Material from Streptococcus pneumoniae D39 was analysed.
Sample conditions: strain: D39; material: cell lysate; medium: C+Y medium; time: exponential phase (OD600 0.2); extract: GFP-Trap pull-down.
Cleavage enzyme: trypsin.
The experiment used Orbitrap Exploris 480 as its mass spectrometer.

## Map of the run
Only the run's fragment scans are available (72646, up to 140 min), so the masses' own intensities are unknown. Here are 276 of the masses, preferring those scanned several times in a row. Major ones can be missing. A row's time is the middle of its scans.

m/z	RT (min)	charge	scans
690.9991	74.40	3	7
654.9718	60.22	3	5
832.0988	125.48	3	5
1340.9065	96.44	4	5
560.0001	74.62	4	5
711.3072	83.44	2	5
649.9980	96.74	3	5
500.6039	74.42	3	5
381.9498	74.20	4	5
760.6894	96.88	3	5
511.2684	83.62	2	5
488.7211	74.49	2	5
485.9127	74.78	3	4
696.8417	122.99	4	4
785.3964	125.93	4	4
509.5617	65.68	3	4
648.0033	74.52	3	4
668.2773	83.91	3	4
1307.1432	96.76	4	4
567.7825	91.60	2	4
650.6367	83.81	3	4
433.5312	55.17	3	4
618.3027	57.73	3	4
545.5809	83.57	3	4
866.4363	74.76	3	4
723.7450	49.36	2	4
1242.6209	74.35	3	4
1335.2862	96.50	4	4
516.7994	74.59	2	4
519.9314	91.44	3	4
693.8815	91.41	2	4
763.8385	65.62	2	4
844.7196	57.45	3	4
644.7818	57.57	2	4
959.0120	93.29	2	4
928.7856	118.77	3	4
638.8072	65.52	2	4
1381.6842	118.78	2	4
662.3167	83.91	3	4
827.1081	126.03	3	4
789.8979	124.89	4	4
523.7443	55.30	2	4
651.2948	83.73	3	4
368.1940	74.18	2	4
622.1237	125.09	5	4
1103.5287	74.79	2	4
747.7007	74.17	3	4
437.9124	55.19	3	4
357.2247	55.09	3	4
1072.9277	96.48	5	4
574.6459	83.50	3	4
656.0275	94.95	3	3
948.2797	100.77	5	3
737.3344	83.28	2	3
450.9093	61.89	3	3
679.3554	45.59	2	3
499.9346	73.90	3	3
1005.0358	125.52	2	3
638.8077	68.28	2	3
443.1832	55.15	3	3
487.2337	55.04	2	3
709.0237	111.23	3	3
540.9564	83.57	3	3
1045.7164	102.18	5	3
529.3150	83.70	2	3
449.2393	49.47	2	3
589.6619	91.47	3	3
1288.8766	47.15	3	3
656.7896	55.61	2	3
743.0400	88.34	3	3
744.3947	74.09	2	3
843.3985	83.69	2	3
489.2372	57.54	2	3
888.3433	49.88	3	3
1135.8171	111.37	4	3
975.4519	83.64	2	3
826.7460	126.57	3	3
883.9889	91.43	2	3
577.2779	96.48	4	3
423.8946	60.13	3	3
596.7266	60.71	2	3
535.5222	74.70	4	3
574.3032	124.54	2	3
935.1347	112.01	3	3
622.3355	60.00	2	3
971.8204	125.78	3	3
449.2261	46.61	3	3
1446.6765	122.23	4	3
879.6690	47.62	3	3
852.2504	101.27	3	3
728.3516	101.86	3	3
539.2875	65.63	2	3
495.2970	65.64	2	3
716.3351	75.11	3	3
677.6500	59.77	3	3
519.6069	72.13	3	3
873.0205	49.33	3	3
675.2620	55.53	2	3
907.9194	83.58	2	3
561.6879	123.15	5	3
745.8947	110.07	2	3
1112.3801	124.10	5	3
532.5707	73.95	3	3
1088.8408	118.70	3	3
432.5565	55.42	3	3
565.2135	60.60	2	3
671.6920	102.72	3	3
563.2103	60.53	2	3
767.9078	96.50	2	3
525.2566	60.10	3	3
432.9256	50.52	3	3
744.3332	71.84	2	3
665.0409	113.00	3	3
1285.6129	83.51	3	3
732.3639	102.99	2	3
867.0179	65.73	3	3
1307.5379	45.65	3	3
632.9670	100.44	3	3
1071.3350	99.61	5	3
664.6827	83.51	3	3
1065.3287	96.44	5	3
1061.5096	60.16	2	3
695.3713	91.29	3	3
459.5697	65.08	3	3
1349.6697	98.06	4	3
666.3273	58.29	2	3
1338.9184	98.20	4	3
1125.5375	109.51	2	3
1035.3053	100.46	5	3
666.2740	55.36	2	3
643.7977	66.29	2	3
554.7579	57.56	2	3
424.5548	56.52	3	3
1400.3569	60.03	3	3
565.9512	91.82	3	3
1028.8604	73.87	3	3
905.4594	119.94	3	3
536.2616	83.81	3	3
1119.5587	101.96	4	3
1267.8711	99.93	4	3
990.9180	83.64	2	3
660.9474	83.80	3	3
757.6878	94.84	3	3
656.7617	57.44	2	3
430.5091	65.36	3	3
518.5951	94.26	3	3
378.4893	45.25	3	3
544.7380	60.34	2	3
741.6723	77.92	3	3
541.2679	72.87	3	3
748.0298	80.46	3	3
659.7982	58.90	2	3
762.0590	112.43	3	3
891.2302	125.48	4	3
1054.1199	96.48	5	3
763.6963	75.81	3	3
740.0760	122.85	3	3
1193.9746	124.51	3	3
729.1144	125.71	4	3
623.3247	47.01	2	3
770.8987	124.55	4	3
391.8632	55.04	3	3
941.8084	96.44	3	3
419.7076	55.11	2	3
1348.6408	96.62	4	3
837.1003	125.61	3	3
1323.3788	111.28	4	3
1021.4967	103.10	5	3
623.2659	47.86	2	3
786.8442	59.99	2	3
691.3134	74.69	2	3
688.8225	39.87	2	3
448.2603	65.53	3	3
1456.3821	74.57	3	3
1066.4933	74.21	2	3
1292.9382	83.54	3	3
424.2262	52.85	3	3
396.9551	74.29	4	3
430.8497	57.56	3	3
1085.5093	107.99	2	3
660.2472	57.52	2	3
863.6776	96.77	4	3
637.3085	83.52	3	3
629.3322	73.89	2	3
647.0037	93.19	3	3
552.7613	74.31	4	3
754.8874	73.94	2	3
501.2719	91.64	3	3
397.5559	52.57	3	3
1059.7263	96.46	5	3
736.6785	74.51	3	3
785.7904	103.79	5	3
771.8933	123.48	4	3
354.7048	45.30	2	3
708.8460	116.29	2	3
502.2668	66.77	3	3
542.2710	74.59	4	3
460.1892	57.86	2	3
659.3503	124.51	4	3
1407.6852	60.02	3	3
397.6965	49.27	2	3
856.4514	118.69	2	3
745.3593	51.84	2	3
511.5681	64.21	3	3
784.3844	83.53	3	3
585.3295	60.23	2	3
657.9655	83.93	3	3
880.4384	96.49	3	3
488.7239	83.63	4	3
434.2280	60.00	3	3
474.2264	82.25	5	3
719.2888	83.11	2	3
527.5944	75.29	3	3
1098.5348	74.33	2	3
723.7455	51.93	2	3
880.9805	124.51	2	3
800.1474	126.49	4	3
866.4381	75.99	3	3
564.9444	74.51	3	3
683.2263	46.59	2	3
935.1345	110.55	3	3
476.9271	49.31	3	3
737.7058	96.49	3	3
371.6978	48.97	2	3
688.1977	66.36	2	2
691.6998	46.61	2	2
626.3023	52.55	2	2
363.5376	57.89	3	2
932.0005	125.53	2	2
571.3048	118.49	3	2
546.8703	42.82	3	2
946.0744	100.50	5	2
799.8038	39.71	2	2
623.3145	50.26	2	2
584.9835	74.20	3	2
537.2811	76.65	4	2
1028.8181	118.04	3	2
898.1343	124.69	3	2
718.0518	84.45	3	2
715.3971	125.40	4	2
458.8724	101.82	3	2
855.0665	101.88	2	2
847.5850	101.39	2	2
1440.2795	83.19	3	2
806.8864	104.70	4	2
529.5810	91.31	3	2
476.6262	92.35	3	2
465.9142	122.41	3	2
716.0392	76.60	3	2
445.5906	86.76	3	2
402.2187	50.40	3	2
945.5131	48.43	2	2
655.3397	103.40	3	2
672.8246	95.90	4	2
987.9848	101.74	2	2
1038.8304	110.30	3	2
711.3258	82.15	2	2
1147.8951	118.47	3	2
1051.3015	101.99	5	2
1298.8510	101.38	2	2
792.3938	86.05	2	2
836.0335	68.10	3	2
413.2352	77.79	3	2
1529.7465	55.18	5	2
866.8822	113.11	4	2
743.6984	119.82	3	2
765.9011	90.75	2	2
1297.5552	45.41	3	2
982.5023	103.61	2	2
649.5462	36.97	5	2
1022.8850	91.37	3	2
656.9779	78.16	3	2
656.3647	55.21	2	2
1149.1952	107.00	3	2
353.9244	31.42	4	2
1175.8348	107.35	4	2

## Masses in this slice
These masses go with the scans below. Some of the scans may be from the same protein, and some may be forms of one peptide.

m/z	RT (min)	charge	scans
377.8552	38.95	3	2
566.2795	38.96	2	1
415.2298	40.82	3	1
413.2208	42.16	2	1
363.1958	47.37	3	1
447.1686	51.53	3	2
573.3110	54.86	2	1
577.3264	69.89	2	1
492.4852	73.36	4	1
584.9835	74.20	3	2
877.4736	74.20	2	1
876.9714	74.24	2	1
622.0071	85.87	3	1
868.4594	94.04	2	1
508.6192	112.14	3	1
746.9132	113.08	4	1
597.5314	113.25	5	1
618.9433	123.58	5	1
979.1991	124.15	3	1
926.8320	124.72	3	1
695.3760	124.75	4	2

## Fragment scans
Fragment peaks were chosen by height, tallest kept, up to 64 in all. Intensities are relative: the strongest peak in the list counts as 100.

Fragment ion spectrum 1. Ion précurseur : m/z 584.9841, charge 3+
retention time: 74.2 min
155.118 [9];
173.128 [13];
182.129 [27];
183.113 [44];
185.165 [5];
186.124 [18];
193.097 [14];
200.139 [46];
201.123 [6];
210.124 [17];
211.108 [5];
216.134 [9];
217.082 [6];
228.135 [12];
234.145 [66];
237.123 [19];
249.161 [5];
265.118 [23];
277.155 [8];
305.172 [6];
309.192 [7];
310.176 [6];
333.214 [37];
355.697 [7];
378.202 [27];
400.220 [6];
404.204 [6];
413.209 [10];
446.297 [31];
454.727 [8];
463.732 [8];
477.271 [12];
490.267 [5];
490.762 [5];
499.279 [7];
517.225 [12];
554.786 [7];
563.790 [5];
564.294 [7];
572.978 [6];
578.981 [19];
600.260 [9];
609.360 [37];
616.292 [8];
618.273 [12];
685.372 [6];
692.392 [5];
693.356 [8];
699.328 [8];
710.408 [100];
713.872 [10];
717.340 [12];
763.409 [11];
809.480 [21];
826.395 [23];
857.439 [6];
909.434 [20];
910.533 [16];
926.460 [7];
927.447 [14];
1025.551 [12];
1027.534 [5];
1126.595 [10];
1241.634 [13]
Matched peaks:
173.128 int(TV-CO)
183.113 int(TV-H2O)
186.124 int(GK)
200.139 a2
201.123 int(TV)
210.124 b2-H2O
211.108 b2-NH3
216.134 y2-H2O
217.082 int(DT)
228.135 b2
234.145 y2
237.123 int(TY-CO)
249.161 int(YL-CO)
265.118 int(TY)
277.155 int(YL)
305.172 b6-H2O++
309.192 b3-H2O
310.176 b3-NH3
333.214 y3
355.697 b7-H2O++
378.202 int(TYL)
400.220 int(VGKD)
413.209 b8-H2O++
446.297 y4
463.732 b9-H2O++
477.271 int(VTYL)
563.790 b11-H2O++
578.981 parent-H2O+++
609.360 y5
685.372 y12++
692.392 y6-H2O
710.408 y6
713.872 y13++
763.409 y14++
809.480 y7
826.395 b8-NH3
910.533 y8
926.460 b9-H2O
927.447 b9-NH3
1025.551 y9
1126.595 y10
1241.634 y11
First choice: QVVGKDTDTVTYLVSK
ID confidence: confident, 99%
Runners-up: none found
Source protein: Small ribosomal subunit protein bS1 (rpsA, Q8CWR9)

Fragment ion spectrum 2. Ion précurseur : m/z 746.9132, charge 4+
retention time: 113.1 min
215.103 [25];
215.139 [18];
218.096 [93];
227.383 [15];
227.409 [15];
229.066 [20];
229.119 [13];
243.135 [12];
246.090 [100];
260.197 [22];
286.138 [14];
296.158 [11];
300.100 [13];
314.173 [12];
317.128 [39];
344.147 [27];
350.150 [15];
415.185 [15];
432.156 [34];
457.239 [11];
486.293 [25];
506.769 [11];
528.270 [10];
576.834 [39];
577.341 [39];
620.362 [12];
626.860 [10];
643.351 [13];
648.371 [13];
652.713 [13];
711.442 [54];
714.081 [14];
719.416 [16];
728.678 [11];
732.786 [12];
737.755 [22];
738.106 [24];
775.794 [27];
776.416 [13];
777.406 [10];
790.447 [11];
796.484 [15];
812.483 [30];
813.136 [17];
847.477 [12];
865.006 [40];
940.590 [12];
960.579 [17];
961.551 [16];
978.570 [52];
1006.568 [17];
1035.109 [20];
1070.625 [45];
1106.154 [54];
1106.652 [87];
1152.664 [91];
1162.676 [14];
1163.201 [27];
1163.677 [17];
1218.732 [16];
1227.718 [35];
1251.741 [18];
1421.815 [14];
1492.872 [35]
Matched peaks:
215.103 int(DV)
215.139 int(EL-CO)
218.096 a2
229.066 b2-NH3
229.119 int(VE)
243.135 int(EL)
246.090 b2
260.197 y2
286.138 int(ADV)
296.158 int(ELA-H2O)
300.100 b3-NH3
314.173 int(ELA)
317.128 b3
344.147 int(DVE)
415.185 int(ADVE)
432.156 b4
486.293 y4
576.834 y10++
577.341 y10++ isotope
652.713 y18+++
711.442 y6
714.081 y20+++
737.755 y21+++
796.484 y15++
812.483 y7
865.006 y16++
940.590 y8
978.570 y18++
1035.109 y19++
1070.625 y20++
1106.154 y21++
1106.652 y21++ isotope
1152.664 y10
1162.676 y22++
1251.741 y11
1421.815 y13
1492.872 y14
First choice: NMADVELAAINIHVAGIVPDKTPKPELK selected as M+1
ID confidence: confident, 99%
Runners-up: none found
Source protein: General stress protein, Gls24 family protein (SPD_0394, A0A0H2ZNA2)

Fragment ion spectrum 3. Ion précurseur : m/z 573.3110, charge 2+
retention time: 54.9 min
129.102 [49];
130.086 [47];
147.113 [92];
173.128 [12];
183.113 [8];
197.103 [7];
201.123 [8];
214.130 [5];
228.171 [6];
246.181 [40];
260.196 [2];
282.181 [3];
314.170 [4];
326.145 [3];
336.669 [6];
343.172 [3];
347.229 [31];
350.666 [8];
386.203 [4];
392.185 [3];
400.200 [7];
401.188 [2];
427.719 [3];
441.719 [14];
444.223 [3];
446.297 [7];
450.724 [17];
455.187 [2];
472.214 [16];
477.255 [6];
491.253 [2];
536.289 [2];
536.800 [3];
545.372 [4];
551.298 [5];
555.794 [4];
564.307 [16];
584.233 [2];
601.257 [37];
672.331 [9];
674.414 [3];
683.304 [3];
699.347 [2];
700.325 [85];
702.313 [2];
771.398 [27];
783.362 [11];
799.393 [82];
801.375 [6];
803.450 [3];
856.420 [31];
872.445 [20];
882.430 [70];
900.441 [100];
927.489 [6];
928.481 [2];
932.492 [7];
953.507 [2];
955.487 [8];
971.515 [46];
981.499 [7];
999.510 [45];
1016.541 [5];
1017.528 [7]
Matched peaks:
129.102 y1-H2O
130.086 y1-NH3
147.113 y1
173.128 int(VT-CO)
183.113 int(VT-H2O)
197.103 b2-NH3
201.123 int(VT)
214.130 b2
228.171 y2-H2O
246.181 y2
326.145 b3-NH3
343.172 b3
347.229 y3
350.666 b6++
400.200 b7++
441.719 b8-H2O++
444.223 a4
446.297 y4
450.724 b8++
455.187 b4-NH3
472.214 b4
491.253 b9-H2O++
536.289 y9-NH3++
564.307 parent-H2O++
584.233 b5-NH3
601.257 b5
672.331 a6
674.414 y6
683.304 b6-NH3
700.325 b6
771.398 a7
799.393 b7
803.450 y7
872.445 a8
882.430 b8-H2O
900.441 b8
932.492 y8
971.515 a9
981.499 b9-H2O
999.510 b9
First choice: GREEEVVTVK
ID confidence: confident, 99%
Runners-up: none found
Source protein: Small ribosomal subunit protein bS1 (rpsA, Q8CWR9)

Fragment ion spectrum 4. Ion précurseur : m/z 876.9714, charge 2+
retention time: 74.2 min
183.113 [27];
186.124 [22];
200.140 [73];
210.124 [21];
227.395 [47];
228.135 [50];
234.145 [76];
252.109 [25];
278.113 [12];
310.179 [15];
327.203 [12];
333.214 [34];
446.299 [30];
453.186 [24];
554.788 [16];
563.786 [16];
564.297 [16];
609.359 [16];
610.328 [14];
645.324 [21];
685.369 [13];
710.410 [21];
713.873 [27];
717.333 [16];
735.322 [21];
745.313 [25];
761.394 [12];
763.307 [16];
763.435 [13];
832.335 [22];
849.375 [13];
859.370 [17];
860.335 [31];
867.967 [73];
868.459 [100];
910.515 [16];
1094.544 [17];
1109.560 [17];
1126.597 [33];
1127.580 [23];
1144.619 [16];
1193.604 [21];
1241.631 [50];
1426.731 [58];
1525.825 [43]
The same neutral mass as scan 1, in a different charge state and at about the same time. Shared peaks include that scan's y4, y5, y6, y8, y10, y11, y12++ and y13++.
Matched peaks:
186.124 int(GK)
200.140 a2
210.124 b2-H2O
228.135 b2
234.145 y2
310.179 b3-NH3
327.203 b3
333.214 y3
446.299 y4
563.786 b11-H2O++
609.359 y5
610.328 b6-NH3
645.324 b12-H2O++
685.369 y12++
710.410 y6
713.873 y13++
867.967 parent-H2O++
868.459 parent-NH3++
910.515 y8
1109.560 y10-NH3
1126.597 y10
1127.580 b11-NH3
1241.631 y11
1426.731 y13
1525.825 y14
First choice: QVVGKDTDTVTYLVSK
ID confidence: confident, 99%
Runners-up: none found
Source protein: Small ribosomal subunit protein bS1 (rpsA, Q8CWR9)

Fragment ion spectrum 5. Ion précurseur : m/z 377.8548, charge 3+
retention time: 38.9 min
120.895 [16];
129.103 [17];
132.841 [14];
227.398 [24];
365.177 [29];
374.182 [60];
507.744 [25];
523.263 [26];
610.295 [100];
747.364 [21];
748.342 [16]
Matched peaks:
365.177 y6-H2O++
374.182 y6++
507.744 y9-H2O++
523.263 y4
610.295 y5
747.364 y6
First choice: VEGVHSFSNR
ID confidence: probable, 90%
Runners-up: none found
Source protein: General stress protein, Gls24 family protein (SPD_0394, A0A0H2ZNA2)

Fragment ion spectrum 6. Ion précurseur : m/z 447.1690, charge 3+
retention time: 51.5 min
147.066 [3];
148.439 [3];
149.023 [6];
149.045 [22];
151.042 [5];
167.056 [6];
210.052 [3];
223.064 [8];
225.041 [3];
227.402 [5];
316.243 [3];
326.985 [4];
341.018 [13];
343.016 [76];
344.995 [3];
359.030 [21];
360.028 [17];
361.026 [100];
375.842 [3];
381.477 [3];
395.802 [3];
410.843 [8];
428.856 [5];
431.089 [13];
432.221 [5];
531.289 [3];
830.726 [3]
Matched peaks: nothing assigned
First choice: no peptide assigned

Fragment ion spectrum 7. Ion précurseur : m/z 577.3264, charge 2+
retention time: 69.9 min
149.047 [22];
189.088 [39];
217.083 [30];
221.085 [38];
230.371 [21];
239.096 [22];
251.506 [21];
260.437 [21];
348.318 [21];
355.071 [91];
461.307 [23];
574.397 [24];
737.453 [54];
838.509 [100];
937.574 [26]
Matched peaks:
189.088 a2
217.083 b2
461.307 y4
574.397 y5
737.453 y6
838.509 y7
937.574 y8
First choice: DTVTYLVSKK
ID confidence: confident, 99%
Runners-up: none found
Source protein: Small ribosomal subunit protein bS1 (rpsA, Q8CWR9)

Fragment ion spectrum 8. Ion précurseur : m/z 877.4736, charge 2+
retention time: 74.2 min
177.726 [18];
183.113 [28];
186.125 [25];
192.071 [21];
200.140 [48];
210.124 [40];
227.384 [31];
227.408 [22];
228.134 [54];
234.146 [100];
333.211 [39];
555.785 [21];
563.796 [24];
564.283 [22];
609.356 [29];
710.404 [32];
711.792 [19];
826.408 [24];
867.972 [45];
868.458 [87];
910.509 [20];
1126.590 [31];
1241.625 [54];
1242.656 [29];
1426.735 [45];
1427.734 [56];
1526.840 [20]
Matched peaks:
200.140 a2
210.124 b2-H2O
228.134 b2
234.146 y2
333.211 y3
563.796 y10++
564.283 b11-NH3++
609.356 y5
710.404 y6
826.408 b8-NH3
867.972 parent-H2O++
868.458 parent-NH3++
910.509 y8
1126.590 y10
1241.625 y11
1426.735 y13
1427.734 y13 isotope
First choice: QVVGKDTDTVTYLVSK selected as M+1
ID confidence: confident, 99%
Runners-up: none found
Source protein: Small ribosomal subunit protein bS1 (rpsA, Q8CWR9)

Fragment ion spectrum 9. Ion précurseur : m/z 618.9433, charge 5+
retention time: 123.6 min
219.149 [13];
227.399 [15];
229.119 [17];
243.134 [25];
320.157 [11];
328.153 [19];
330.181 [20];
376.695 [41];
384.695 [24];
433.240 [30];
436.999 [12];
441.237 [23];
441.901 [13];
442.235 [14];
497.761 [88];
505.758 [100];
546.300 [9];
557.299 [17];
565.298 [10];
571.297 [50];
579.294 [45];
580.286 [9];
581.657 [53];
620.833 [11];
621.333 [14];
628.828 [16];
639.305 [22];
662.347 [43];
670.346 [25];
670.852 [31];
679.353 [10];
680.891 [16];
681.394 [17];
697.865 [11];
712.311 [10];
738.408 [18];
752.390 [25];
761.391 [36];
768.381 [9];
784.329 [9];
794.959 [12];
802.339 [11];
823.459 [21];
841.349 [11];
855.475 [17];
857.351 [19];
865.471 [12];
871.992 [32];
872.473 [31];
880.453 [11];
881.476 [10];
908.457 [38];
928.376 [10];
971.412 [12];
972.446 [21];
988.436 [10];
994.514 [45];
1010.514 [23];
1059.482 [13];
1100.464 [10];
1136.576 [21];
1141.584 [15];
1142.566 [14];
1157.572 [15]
Matched peaks:
546.300 y9++
581.657 y16+++
680.891 y12++
681.394 y12++ isotope
738.408 y13++
761.391 b7
823.459 y15++
855.475 y7
871.992 y16++
908.457 b8
1136.576 b10
First choice: RLTDFGAFVEVLPGIDGLVHVSQISHKR
ID confidence: probable, 90%
Runners-up: none found
Source protein: Small ribosomal subunit protein bS1 (rpsA, Q8CWR9)

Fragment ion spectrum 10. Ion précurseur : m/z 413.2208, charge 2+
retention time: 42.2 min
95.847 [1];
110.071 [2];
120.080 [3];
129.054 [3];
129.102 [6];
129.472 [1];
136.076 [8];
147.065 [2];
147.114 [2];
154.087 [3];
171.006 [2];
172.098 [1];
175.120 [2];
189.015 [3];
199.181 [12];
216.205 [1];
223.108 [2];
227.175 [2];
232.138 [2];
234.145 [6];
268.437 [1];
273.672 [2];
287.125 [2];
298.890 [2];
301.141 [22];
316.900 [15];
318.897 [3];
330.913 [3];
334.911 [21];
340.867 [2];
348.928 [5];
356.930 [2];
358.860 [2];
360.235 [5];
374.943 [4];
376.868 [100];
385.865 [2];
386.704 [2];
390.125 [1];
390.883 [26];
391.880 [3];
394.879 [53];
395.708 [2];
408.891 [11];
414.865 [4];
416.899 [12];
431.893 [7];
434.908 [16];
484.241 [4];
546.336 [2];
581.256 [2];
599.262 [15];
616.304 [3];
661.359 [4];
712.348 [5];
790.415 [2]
Matched peaks:
129.102 y1-H2O
136.076 imm(Y)
147.114 y1
199.181 a2
227.175 b2
234.145 y2
484.241 y4
581.256 y5-H2O
599.262 y5
712.348 y6
First choice: LIDSYSK
ID confidence: probable, 90%
Runners-up: none found
Source protein: Recombination protein RecR (recR, Q04J97)

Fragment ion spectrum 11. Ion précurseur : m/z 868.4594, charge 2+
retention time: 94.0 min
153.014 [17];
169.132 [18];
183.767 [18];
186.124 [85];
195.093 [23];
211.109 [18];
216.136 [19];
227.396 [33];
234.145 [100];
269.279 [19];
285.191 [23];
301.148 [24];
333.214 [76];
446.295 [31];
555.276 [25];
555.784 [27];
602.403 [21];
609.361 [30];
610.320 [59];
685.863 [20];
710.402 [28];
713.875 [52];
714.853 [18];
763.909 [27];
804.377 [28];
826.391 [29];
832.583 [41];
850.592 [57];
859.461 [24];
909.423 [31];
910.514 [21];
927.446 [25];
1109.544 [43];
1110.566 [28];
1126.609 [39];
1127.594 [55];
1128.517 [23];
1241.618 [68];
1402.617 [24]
Against scan 4, the neutral mass is about 17.02 Da lighter. The peaks in common include that scan's y3, y4, y5, y6, y8, y10, y11 and y13++. Moved by the same mass: that scan's b2 to 211.109.
Matched peaks:
186.124 int(GK)
211.109 b2
216.136 y2-H2O
234.145 y2
285.191 int(VGK)
301.148 int(GKD)
333.214 y3
446.295 y4
555.276 b11-H2O++
609.361 y5
610.320 b6
710.402 y6
713.875 y13++
826.391 b8
859.461 parent-H2O++
909.423 b9-H2O
910.514 y8
927.446 b9
1109.544 b11-H2O
1126.609 y10
1241.618 y11
First choice: [Gln->pyro-Glu]-QVVGKDTDTVTYLVSK
ID confidence: confident, 99%
Runners-up: none found
Source protein: Small ribosomal subunit protein bS1 (rpsA, Q8CWR9)

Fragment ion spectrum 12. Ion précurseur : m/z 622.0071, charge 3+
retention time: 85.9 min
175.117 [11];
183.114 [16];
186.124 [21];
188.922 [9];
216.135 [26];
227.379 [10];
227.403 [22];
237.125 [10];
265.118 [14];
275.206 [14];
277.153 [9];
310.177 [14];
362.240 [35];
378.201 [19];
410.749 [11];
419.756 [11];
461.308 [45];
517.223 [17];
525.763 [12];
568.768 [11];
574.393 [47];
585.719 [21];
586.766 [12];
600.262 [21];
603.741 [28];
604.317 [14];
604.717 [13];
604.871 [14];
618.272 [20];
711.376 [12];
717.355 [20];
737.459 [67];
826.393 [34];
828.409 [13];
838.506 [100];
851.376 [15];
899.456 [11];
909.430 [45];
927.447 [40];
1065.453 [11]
Compared with scan 11, the neutral mass is about 128.10 Da heavier. Recurring here: that scan's b8 and b9. Shifted by that mass: scan 11's y2 to 362.240 (y3 here), y3 to 461.308 (y4 here), y4 to 574.393 (y5 here), y5 to 737.459 (y6 here), y6 to 838.506 (y7 here).
Matched peaks:
183.114 a2
186.124 int(GK)
216.135 int(SK)
237.125 int(TY-CO)
265.118 int(TY)
275.206 y2
277.153 int(YL)
310.177 b3
362.240 y3
378.201 int(TYL)
410.749 y7-H2O++
419.756 y7++
461.308 y4
574.393 y5
711.376 b7
737.459 y6
826.393 b8
838.506 y7
909.430 b9-H2O
927.447 b9
First choice: [Gln->pyro-Glu]-QVVGKDTDTVTYLVSKK
ID confidence: confident, 99%
Runners-up: none found
Source protein: Small ribosomal subunit protein bS1 (rpsA, Q8CWR9)

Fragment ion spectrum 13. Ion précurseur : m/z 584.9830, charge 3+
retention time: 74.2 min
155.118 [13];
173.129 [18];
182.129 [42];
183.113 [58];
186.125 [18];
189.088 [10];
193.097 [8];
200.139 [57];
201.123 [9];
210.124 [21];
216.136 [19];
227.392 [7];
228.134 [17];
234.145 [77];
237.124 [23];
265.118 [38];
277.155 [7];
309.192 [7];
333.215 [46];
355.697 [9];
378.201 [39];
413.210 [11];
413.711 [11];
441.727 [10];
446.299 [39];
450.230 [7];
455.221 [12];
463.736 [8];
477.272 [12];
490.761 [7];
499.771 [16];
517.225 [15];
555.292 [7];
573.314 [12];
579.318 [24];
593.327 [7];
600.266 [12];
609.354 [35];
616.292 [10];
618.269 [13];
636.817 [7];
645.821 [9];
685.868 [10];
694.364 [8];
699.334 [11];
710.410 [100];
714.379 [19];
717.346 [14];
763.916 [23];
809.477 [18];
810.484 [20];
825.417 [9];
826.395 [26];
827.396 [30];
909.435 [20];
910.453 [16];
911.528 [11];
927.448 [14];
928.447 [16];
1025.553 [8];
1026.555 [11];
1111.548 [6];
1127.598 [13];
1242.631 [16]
Same neutral mass as scan 4, in a different charge state and at about the same time. Shared peaks include that scan's b2, y2, y3, y4, y5 and y6.
Matched peaks:
173.129 int(TV-CO)
183.113 int(TV-H2O)
186.125 int(GK)
200.139 a2
201.123 int(TV)
210.124 b2-H2O
216.136 y2-H2O
228.134 b2
234.145 y2
237.124 int(TY-CO)
265.118 int(TY)
277.155 int(YL)
309.192 b3-H2O
333.215 y3
355.697 b7-H2O++
378.201 int(TYL)
413.210 b8-H2O++
413.711 b8-H2O++ isotope
446.299 y4
463.736 b9-H2O++
477.272 int(VTYL)
555.292 y10-NH3++
609.354 y5
645.821 b12-NH3++
710.410 y6
809.477 y7
825.417 b8-H2O
826.395 b8-NH3
927.448 b9-NH3
928.447 b9-NH3 isotope
1025.553 y9
First choice: QVVGKDTDTVTYLVSK
ID confidence: confident, 99%
Runners-up: none found
Source protein: Small ribosomal subunit protein bS1 (rpsA, Q8CWR9)

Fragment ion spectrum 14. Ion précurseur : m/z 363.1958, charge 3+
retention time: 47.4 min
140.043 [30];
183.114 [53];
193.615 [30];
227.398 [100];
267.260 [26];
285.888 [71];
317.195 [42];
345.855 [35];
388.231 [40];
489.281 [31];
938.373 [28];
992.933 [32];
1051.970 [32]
Matched peaks:
317.195 y3
388.231 y4
489.281 y5
First choice: EVVEAATAAAR
ID confidence: probable, 90%
Runners-up: none found
Source protein: Small ribosomal subunit protein bS1 (rpsA, Q8CWR9)

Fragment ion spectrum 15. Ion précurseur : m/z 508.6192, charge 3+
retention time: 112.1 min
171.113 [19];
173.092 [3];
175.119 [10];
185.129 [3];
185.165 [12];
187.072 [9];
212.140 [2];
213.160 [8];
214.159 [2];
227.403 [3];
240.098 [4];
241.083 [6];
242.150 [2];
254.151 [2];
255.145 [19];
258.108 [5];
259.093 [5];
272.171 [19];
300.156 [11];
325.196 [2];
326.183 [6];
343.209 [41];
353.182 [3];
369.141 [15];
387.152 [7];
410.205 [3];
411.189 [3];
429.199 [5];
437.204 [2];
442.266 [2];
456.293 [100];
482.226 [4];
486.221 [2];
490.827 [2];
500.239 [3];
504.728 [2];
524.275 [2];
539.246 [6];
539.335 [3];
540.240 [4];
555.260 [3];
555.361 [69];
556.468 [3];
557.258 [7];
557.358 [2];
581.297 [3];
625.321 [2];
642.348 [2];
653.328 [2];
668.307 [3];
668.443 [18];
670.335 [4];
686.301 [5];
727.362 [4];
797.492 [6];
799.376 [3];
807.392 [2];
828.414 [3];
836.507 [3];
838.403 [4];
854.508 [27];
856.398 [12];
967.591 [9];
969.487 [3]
Matched peaks:
171.113 b2
175.119 y1
185.129 int(IA)
185.165 int(IV-CO)
187.072 int(GE)
213.160 int(IV)
240.098 int(EQ-H2O)
241.083 int(EE-H2O)
242.150 int(QL)
255.145 y2-NH3
258.108 int(EQ)
259.093 int(EE)
272.171 y2
300.156 b3
325.196 y3-H2O
326.183 y3-NH3
343.209 y3
369.141 int(EEQ-H2O)
387.152 int(EEQ)
411.189 b4-H2O
429.199 b4
456.293 y4
500.239 int(IEEQ)
539.246 b5-H2O
555.361 y5
557.258 b5
642.348 a6
668.443 y6
670.335 b6
727.362 b7
797.492 y7
828.414 a8
836.507 y8-H2O
854.508 y8
856.398 b8
967.591 y9
969.487 b9
First choice: GIEEQLGEIVIAPR
ID confidence: confident, 99%
Runners-up: none found
Source protein: General stress protein, Gls24 family protein (SPD_0394, A0A0H2ZNA2)

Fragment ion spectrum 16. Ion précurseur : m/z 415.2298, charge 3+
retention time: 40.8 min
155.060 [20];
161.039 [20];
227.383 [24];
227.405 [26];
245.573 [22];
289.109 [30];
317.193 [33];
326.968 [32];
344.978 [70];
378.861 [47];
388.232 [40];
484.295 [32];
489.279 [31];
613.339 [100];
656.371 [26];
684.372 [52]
Against scan 14, the neutral mass is about 156.10 Da heavier. Shared peaks include that scan's y3, y4 and y5.
Matched peaks:
317.193 y3
388.232 y4
484.295 b4
489.279 y5
613.339 b5
684.372 b6
First choice: REVVEAATAAAR
ID confidence: confident, 99%
Runners-up: none found
Source protein: Small ribosomal subunit protein bS1 (rpsA, Q8CWR9)

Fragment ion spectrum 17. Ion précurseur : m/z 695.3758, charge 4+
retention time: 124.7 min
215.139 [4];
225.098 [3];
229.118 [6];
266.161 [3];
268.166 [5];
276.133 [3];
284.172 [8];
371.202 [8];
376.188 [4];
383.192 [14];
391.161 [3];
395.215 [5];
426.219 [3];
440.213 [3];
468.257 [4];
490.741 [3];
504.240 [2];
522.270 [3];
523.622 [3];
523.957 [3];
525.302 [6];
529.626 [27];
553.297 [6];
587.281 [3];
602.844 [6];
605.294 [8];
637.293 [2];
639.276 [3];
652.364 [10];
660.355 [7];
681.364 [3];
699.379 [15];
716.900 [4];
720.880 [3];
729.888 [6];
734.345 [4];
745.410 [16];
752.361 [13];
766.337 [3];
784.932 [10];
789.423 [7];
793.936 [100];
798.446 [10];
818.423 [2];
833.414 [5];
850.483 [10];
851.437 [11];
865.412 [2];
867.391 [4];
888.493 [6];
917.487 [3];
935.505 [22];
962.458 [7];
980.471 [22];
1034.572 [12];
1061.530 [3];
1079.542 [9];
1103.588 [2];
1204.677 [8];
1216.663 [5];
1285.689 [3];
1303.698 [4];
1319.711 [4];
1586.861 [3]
Matched peaks:
215.139 b2
225.098 int(SH)
229.118 int(VE)
266.161 y2-H2O
268.166 int(LPG)
276.133 int(FGA)
284.172 y2
371.202 y3
376.188 int(FVE)
383.192 int(PGID)
391.161 int(DFGA)
440.213 int(PGIDG)
468.257 y8++
529.626 y15+++
553.297 int(PGIDGL)
587.281 b6-H2O
602.844 y11++
605.294 b6
660.355 y12++
681.364 y6-H2O
699.379 y6
716.900 y13++
734.345 b7-H2O
745.410 y14++
752.361 b7
784.932 y15-H2O++
793.936 y15++
798.446 y7
833.414 b8-H2O
850.483 y16++
851.437 b8
917.487 y8-H2O
935.505 y8
962.458 b9-H2O
980.471 b9
1034.572 y9
1061.530 b10-H2O
1079.542 b10
1204.677 y11
1216.663 y23-NH3++
1319.711 y12
1586.861 y15
First choice: LTDFGAFVEVLPGIDGLVHVSQISHK
ID confidence: confident, 99%
Runners-up: none found
Source protein: Small ribosomal subunit protein bS1 (rpsA, Q8CWR9)

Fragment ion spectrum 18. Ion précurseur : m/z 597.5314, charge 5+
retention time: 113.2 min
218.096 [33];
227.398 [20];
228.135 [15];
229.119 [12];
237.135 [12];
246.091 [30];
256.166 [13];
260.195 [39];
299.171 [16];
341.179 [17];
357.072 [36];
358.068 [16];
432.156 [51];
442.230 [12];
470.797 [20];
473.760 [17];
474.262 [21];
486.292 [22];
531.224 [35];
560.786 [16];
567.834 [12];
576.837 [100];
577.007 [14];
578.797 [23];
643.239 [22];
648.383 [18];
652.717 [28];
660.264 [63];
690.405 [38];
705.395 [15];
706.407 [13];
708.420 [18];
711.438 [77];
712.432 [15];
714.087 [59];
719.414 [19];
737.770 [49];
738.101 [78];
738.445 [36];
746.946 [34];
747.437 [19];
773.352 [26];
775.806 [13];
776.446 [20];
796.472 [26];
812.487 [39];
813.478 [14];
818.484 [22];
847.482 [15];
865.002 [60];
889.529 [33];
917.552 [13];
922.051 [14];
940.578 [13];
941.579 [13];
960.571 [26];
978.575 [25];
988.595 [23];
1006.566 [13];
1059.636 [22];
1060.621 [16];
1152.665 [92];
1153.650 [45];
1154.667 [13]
Matched peaks:
218.096 a2
228.135 int(IN)
229.119 int(VE)
237.135 int(HV)
246.091 b2
256.166 int(LAA)
260.195 y2
299.171 int(AIN)
432.156 b4
442.230 int(PDKT)
470.797 y8++
486.292 y4
531.224 b5
567.834 y10-H2O++
576.837 y10++
577.007 y16+++
643.239 b6-NH3
652.717 y18+++
660.264 b6
690.405 y19+++
711.438 y6
714.087 y20+++
737.770 y21+++
738.101 y21+++ isotope
746.946 y14++
773.352 b7
796.472 y15++
812.487 y7
818.484 y23+++
865.002 y16++
940.578 y8
941.579 y8 isotope
978.575 y18++
1152.665 y10
First choice: NMADVELAAINIHVAGIVPDKTPKPELK
ID confidence: confident, 99%
Runners-up: none found
Source protein: General stress protein, Gls24 family protein (SPD_0394, A0A0H2ZNA2)

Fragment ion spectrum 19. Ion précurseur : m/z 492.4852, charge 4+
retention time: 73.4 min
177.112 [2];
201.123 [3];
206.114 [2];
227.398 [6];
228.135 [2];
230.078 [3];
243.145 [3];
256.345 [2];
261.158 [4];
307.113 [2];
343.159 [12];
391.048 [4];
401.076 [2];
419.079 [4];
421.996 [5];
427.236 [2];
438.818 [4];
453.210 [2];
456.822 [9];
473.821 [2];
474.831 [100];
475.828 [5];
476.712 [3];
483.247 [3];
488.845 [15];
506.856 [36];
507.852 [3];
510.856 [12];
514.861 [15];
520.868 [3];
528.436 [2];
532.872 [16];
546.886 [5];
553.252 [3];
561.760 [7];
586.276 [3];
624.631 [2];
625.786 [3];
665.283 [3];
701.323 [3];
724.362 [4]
Matched peaks:
228.135 b2
243.145 y2-H2O
261.158 y2
343.159 b3
476.712 y8++
553.252 y10-NH3++
561.760 y10++
586.276 y5
625.786 y12++
First choice: INDIFNGAGINHDMGHNK
ID confidence: probable, 90%
Runners-up: none found
Source protein: Phosphopentomutase (deoB, Q04L81)

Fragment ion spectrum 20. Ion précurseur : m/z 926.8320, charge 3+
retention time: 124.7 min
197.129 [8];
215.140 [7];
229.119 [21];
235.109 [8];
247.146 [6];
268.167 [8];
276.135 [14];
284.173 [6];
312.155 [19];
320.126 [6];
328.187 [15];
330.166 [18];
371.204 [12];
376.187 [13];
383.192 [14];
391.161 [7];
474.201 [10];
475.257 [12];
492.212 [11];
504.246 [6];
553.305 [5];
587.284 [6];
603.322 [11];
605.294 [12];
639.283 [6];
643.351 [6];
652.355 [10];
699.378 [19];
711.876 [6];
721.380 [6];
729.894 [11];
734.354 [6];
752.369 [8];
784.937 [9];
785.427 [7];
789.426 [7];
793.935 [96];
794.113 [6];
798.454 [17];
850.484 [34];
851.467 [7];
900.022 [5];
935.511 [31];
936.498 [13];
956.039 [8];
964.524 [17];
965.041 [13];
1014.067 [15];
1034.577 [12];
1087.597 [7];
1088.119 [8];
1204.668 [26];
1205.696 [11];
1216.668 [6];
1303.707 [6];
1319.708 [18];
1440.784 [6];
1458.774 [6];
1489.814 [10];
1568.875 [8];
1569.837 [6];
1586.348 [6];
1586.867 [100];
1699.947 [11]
The same neutral mass as scan 17, at another charge and at about the same time. Shared peaks include that scan's y7, y8, y9, y11, y12, y15, y15++ and y16++.
Matched peaks:
197.129 b2-H2O
215.140 b2
229.119 int(VE)
247.146 int(FV)
268.167 int(LPG)
276.135 int(FGA)
284.173 y2
312.155 b3-H2O
320.126 int(DFG)
328.187 int(VEV)
330.166 b3
371.204 y3
376.187 int(FVE)
383.192 int(PGID)
391.161 int(DFGA)
475.257 int(FVEV)
587.284 b6-H2O
605.294 b6
699.378 y6
734.354 b7-H2O
752.369 b7
784.937 y15-H2O++
785.427 y15-NH3++
793.935 y15++
798.454 y7
850.484 y16++
900.022 y17++
935.511 y8
964.524 y18++
1014.067 y19++
1034.577 y9
1087.597 y20++
1204.668 y11
1216.668 y23-NH3++
1319.708 y12
1489.814 y14
1568.875 y15-H2O
1569.837 y15-NH3
1586.867 y15
1699.947 y16
First choice: LTDFGAFVEVLPGIDGLVHVSQISHK
ID confidence: confident, 99%
Runners-up: none found
Source protein: Small ribosomal subunit protein bS1 (rpsA, Q8CWR9)

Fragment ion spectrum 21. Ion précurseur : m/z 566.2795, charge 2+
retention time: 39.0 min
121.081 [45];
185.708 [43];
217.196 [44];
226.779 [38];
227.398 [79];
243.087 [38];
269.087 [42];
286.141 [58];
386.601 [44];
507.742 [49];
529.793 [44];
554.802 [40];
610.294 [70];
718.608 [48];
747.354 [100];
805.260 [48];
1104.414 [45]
Matched peaks:
286.141 b3
507.742 y9-H2O++
610.294 y5
747.354 y6
First choice: VEGVHSFSNR
ID confidence: probable, 90%
Runners-up: none found
Source protein: General stress protein, Gls24 family protein (SPD_0394, A0A0H2ZNA2)

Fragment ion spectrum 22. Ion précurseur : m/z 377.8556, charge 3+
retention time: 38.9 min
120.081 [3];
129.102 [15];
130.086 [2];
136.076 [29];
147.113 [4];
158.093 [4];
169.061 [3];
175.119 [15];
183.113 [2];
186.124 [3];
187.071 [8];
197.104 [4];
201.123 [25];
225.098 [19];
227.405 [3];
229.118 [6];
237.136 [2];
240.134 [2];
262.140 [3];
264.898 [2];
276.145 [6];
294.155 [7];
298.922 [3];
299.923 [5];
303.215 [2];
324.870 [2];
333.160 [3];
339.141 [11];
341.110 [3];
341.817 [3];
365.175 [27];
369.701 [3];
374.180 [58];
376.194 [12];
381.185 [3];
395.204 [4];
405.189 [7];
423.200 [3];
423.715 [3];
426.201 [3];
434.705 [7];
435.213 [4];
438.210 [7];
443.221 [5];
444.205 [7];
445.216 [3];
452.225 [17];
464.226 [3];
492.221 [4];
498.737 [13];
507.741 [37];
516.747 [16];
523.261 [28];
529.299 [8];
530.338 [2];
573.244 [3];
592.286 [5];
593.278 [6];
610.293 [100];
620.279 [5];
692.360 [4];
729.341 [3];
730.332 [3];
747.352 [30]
Same precursor as scan 5 and at about the same time. Shared peaks include scan 5's y4, y5, y6 and y6++.
Matched peaks:
120.081 imm(F)
158.093 y1-NH3
169.061 int(EG-H2O)
175.119 y1
187.071 int(EG)
197.104 int(HS-CO)
201.123 a2
225.098 int(HS)
229.118 b2
237.136 int(VH)
294.155 int(GVH)
365.175 y6-H2O++
374.180 y6++
376.194 y3
381.185 int(GVHS)
423.200 int(EGVH)
423.715 y7++
443.221 y8-H2O++
452.225 y8++
507.741 y9-H2O++
516.747 y9++
523.261 y4
592.286 y5-H2O
610.293 y5
729.341 y6-H2O
730.332 y6-NH3
747.352 y6
First choice: VEGVHSFSNR
ID confidence: confident, 99%
Runners-up: none found
Source protein: General stress protein, Gls24 family protein (SPD_0394, A0A0H2ZNA2)

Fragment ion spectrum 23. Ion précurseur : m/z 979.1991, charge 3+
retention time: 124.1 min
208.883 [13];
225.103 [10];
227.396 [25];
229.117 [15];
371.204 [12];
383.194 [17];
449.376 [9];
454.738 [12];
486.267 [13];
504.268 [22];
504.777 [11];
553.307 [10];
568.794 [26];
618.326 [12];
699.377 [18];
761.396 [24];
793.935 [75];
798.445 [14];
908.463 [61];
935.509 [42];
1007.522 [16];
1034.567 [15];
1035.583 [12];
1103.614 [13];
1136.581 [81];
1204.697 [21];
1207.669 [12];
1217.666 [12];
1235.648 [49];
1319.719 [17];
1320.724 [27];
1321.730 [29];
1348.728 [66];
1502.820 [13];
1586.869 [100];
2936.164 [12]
Matched peaks:
229.117 int(VE)
371.204 y3
383.194 int(PGID)
454.738 b8++
486.267 b4
504.268 b9++
568.794 b10++
618.326 b11++
699.377 y6
761.396 b7
793.935 y15++
798.445 y7
908.463 b8
935.509 y8
1007.522 b9
1034.567 y9
1136.581 b10
1204.697 y11
1217.666 b23-NH3++
1235.648 b11
1319.719 y12
1320.724 y12 isotope
1321.730 y12 2nd isotope
1348.728 b12
1502.820 b14
1586.869 y15
First choice: RLTDFGAFVEVLPGIDGLVHVSQISHK selected as M+1
ID confidence: confident, 99%
Runners-up: none found
Source protein: Small ribosomal subunit protein bS1 (rpsA, Q8CWR9)

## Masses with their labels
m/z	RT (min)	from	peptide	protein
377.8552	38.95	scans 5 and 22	VEGVHSFSNR	General stress protein, Gls24 family protein (A0A0H2ZNA2)
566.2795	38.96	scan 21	VEGVHSFSNR	General stress protein, Gls24 family protein (A0A0H2ZNA2)
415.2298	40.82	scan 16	REVVEAATAAAR	rpsA
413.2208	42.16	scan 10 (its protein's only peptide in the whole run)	LIDSYSK	recR (rests on one peptide)
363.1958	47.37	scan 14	EVVEAATAAAR	rpsA
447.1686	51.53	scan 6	unlabelled	-
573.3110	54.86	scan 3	GREEEVVTVK	rpsA
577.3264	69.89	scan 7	DTVTYLVSKK	rpsA
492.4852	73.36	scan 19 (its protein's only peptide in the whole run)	INDIFNGAGINHDMGHNK	deoB (rests on one peptide)
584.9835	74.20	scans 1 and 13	QVVGKDTDTVTYLVSK	rpsA
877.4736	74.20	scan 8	QVVGKDTDTVTYLVSK selected as M+1	rpsA
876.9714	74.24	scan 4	QVVGKDTDTVTYLVSK	rpsA
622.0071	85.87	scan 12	[Gln->pyro-Glu]-QVVGKDTDTVTYLVSKK	rpsA
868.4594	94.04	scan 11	[Gln->pyro-Glu]-QVVGKDTDTVTYLVSK	rpsA
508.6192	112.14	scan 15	GIEEQLGEIVIAPR	General stress protein, Gls24 family protein (A0A0H2ZNA2)
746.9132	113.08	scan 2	NMADVELAAINIHVAGIVPDKTPKPELK selected as M+1	General stress protein, Gls24 family protein (A0A0H2ZNA2)
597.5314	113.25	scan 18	NMADVELAAINIHVAGIVPDKTPKPELK	General stress protein, Gls24 family protein (A0A0H2ZNA2)
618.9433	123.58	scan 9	RLTDFGAFVEVLPGIDGLVHVSQISHKR	rpsA
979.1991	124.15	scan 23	RLTDFGAFVEVLPGIDGLVHVSQISHK selected as M+1	rpsA
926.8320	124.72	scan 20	LTDFGAFVEVLPGIDGLVHVSQISHK	rpsA
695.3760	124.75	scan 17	LTDFGAFVEVLPGIDGLVHVSQISHK	rpsA

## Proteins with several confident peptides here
- Scans 1, 3, 4, 7, 8, 9, 11, 12, 13, 14, 16, 17, 20 and 23: 9 peptides of Small ribosomal subunit protein bS1 (rpsA, Q8CWR9). These scans cover residues 75-91, 104-113, 173-184 and 288-315 of its 400 residues.
- Scans 2, 5, 15, 18, 21 and 22: 3 peptides of General stress protein, Gls24 family protein (SPD_0394, A0A0H2ZNA2). These scans cover residues 2-15, 28-37 and 92-119 of its 129 residues.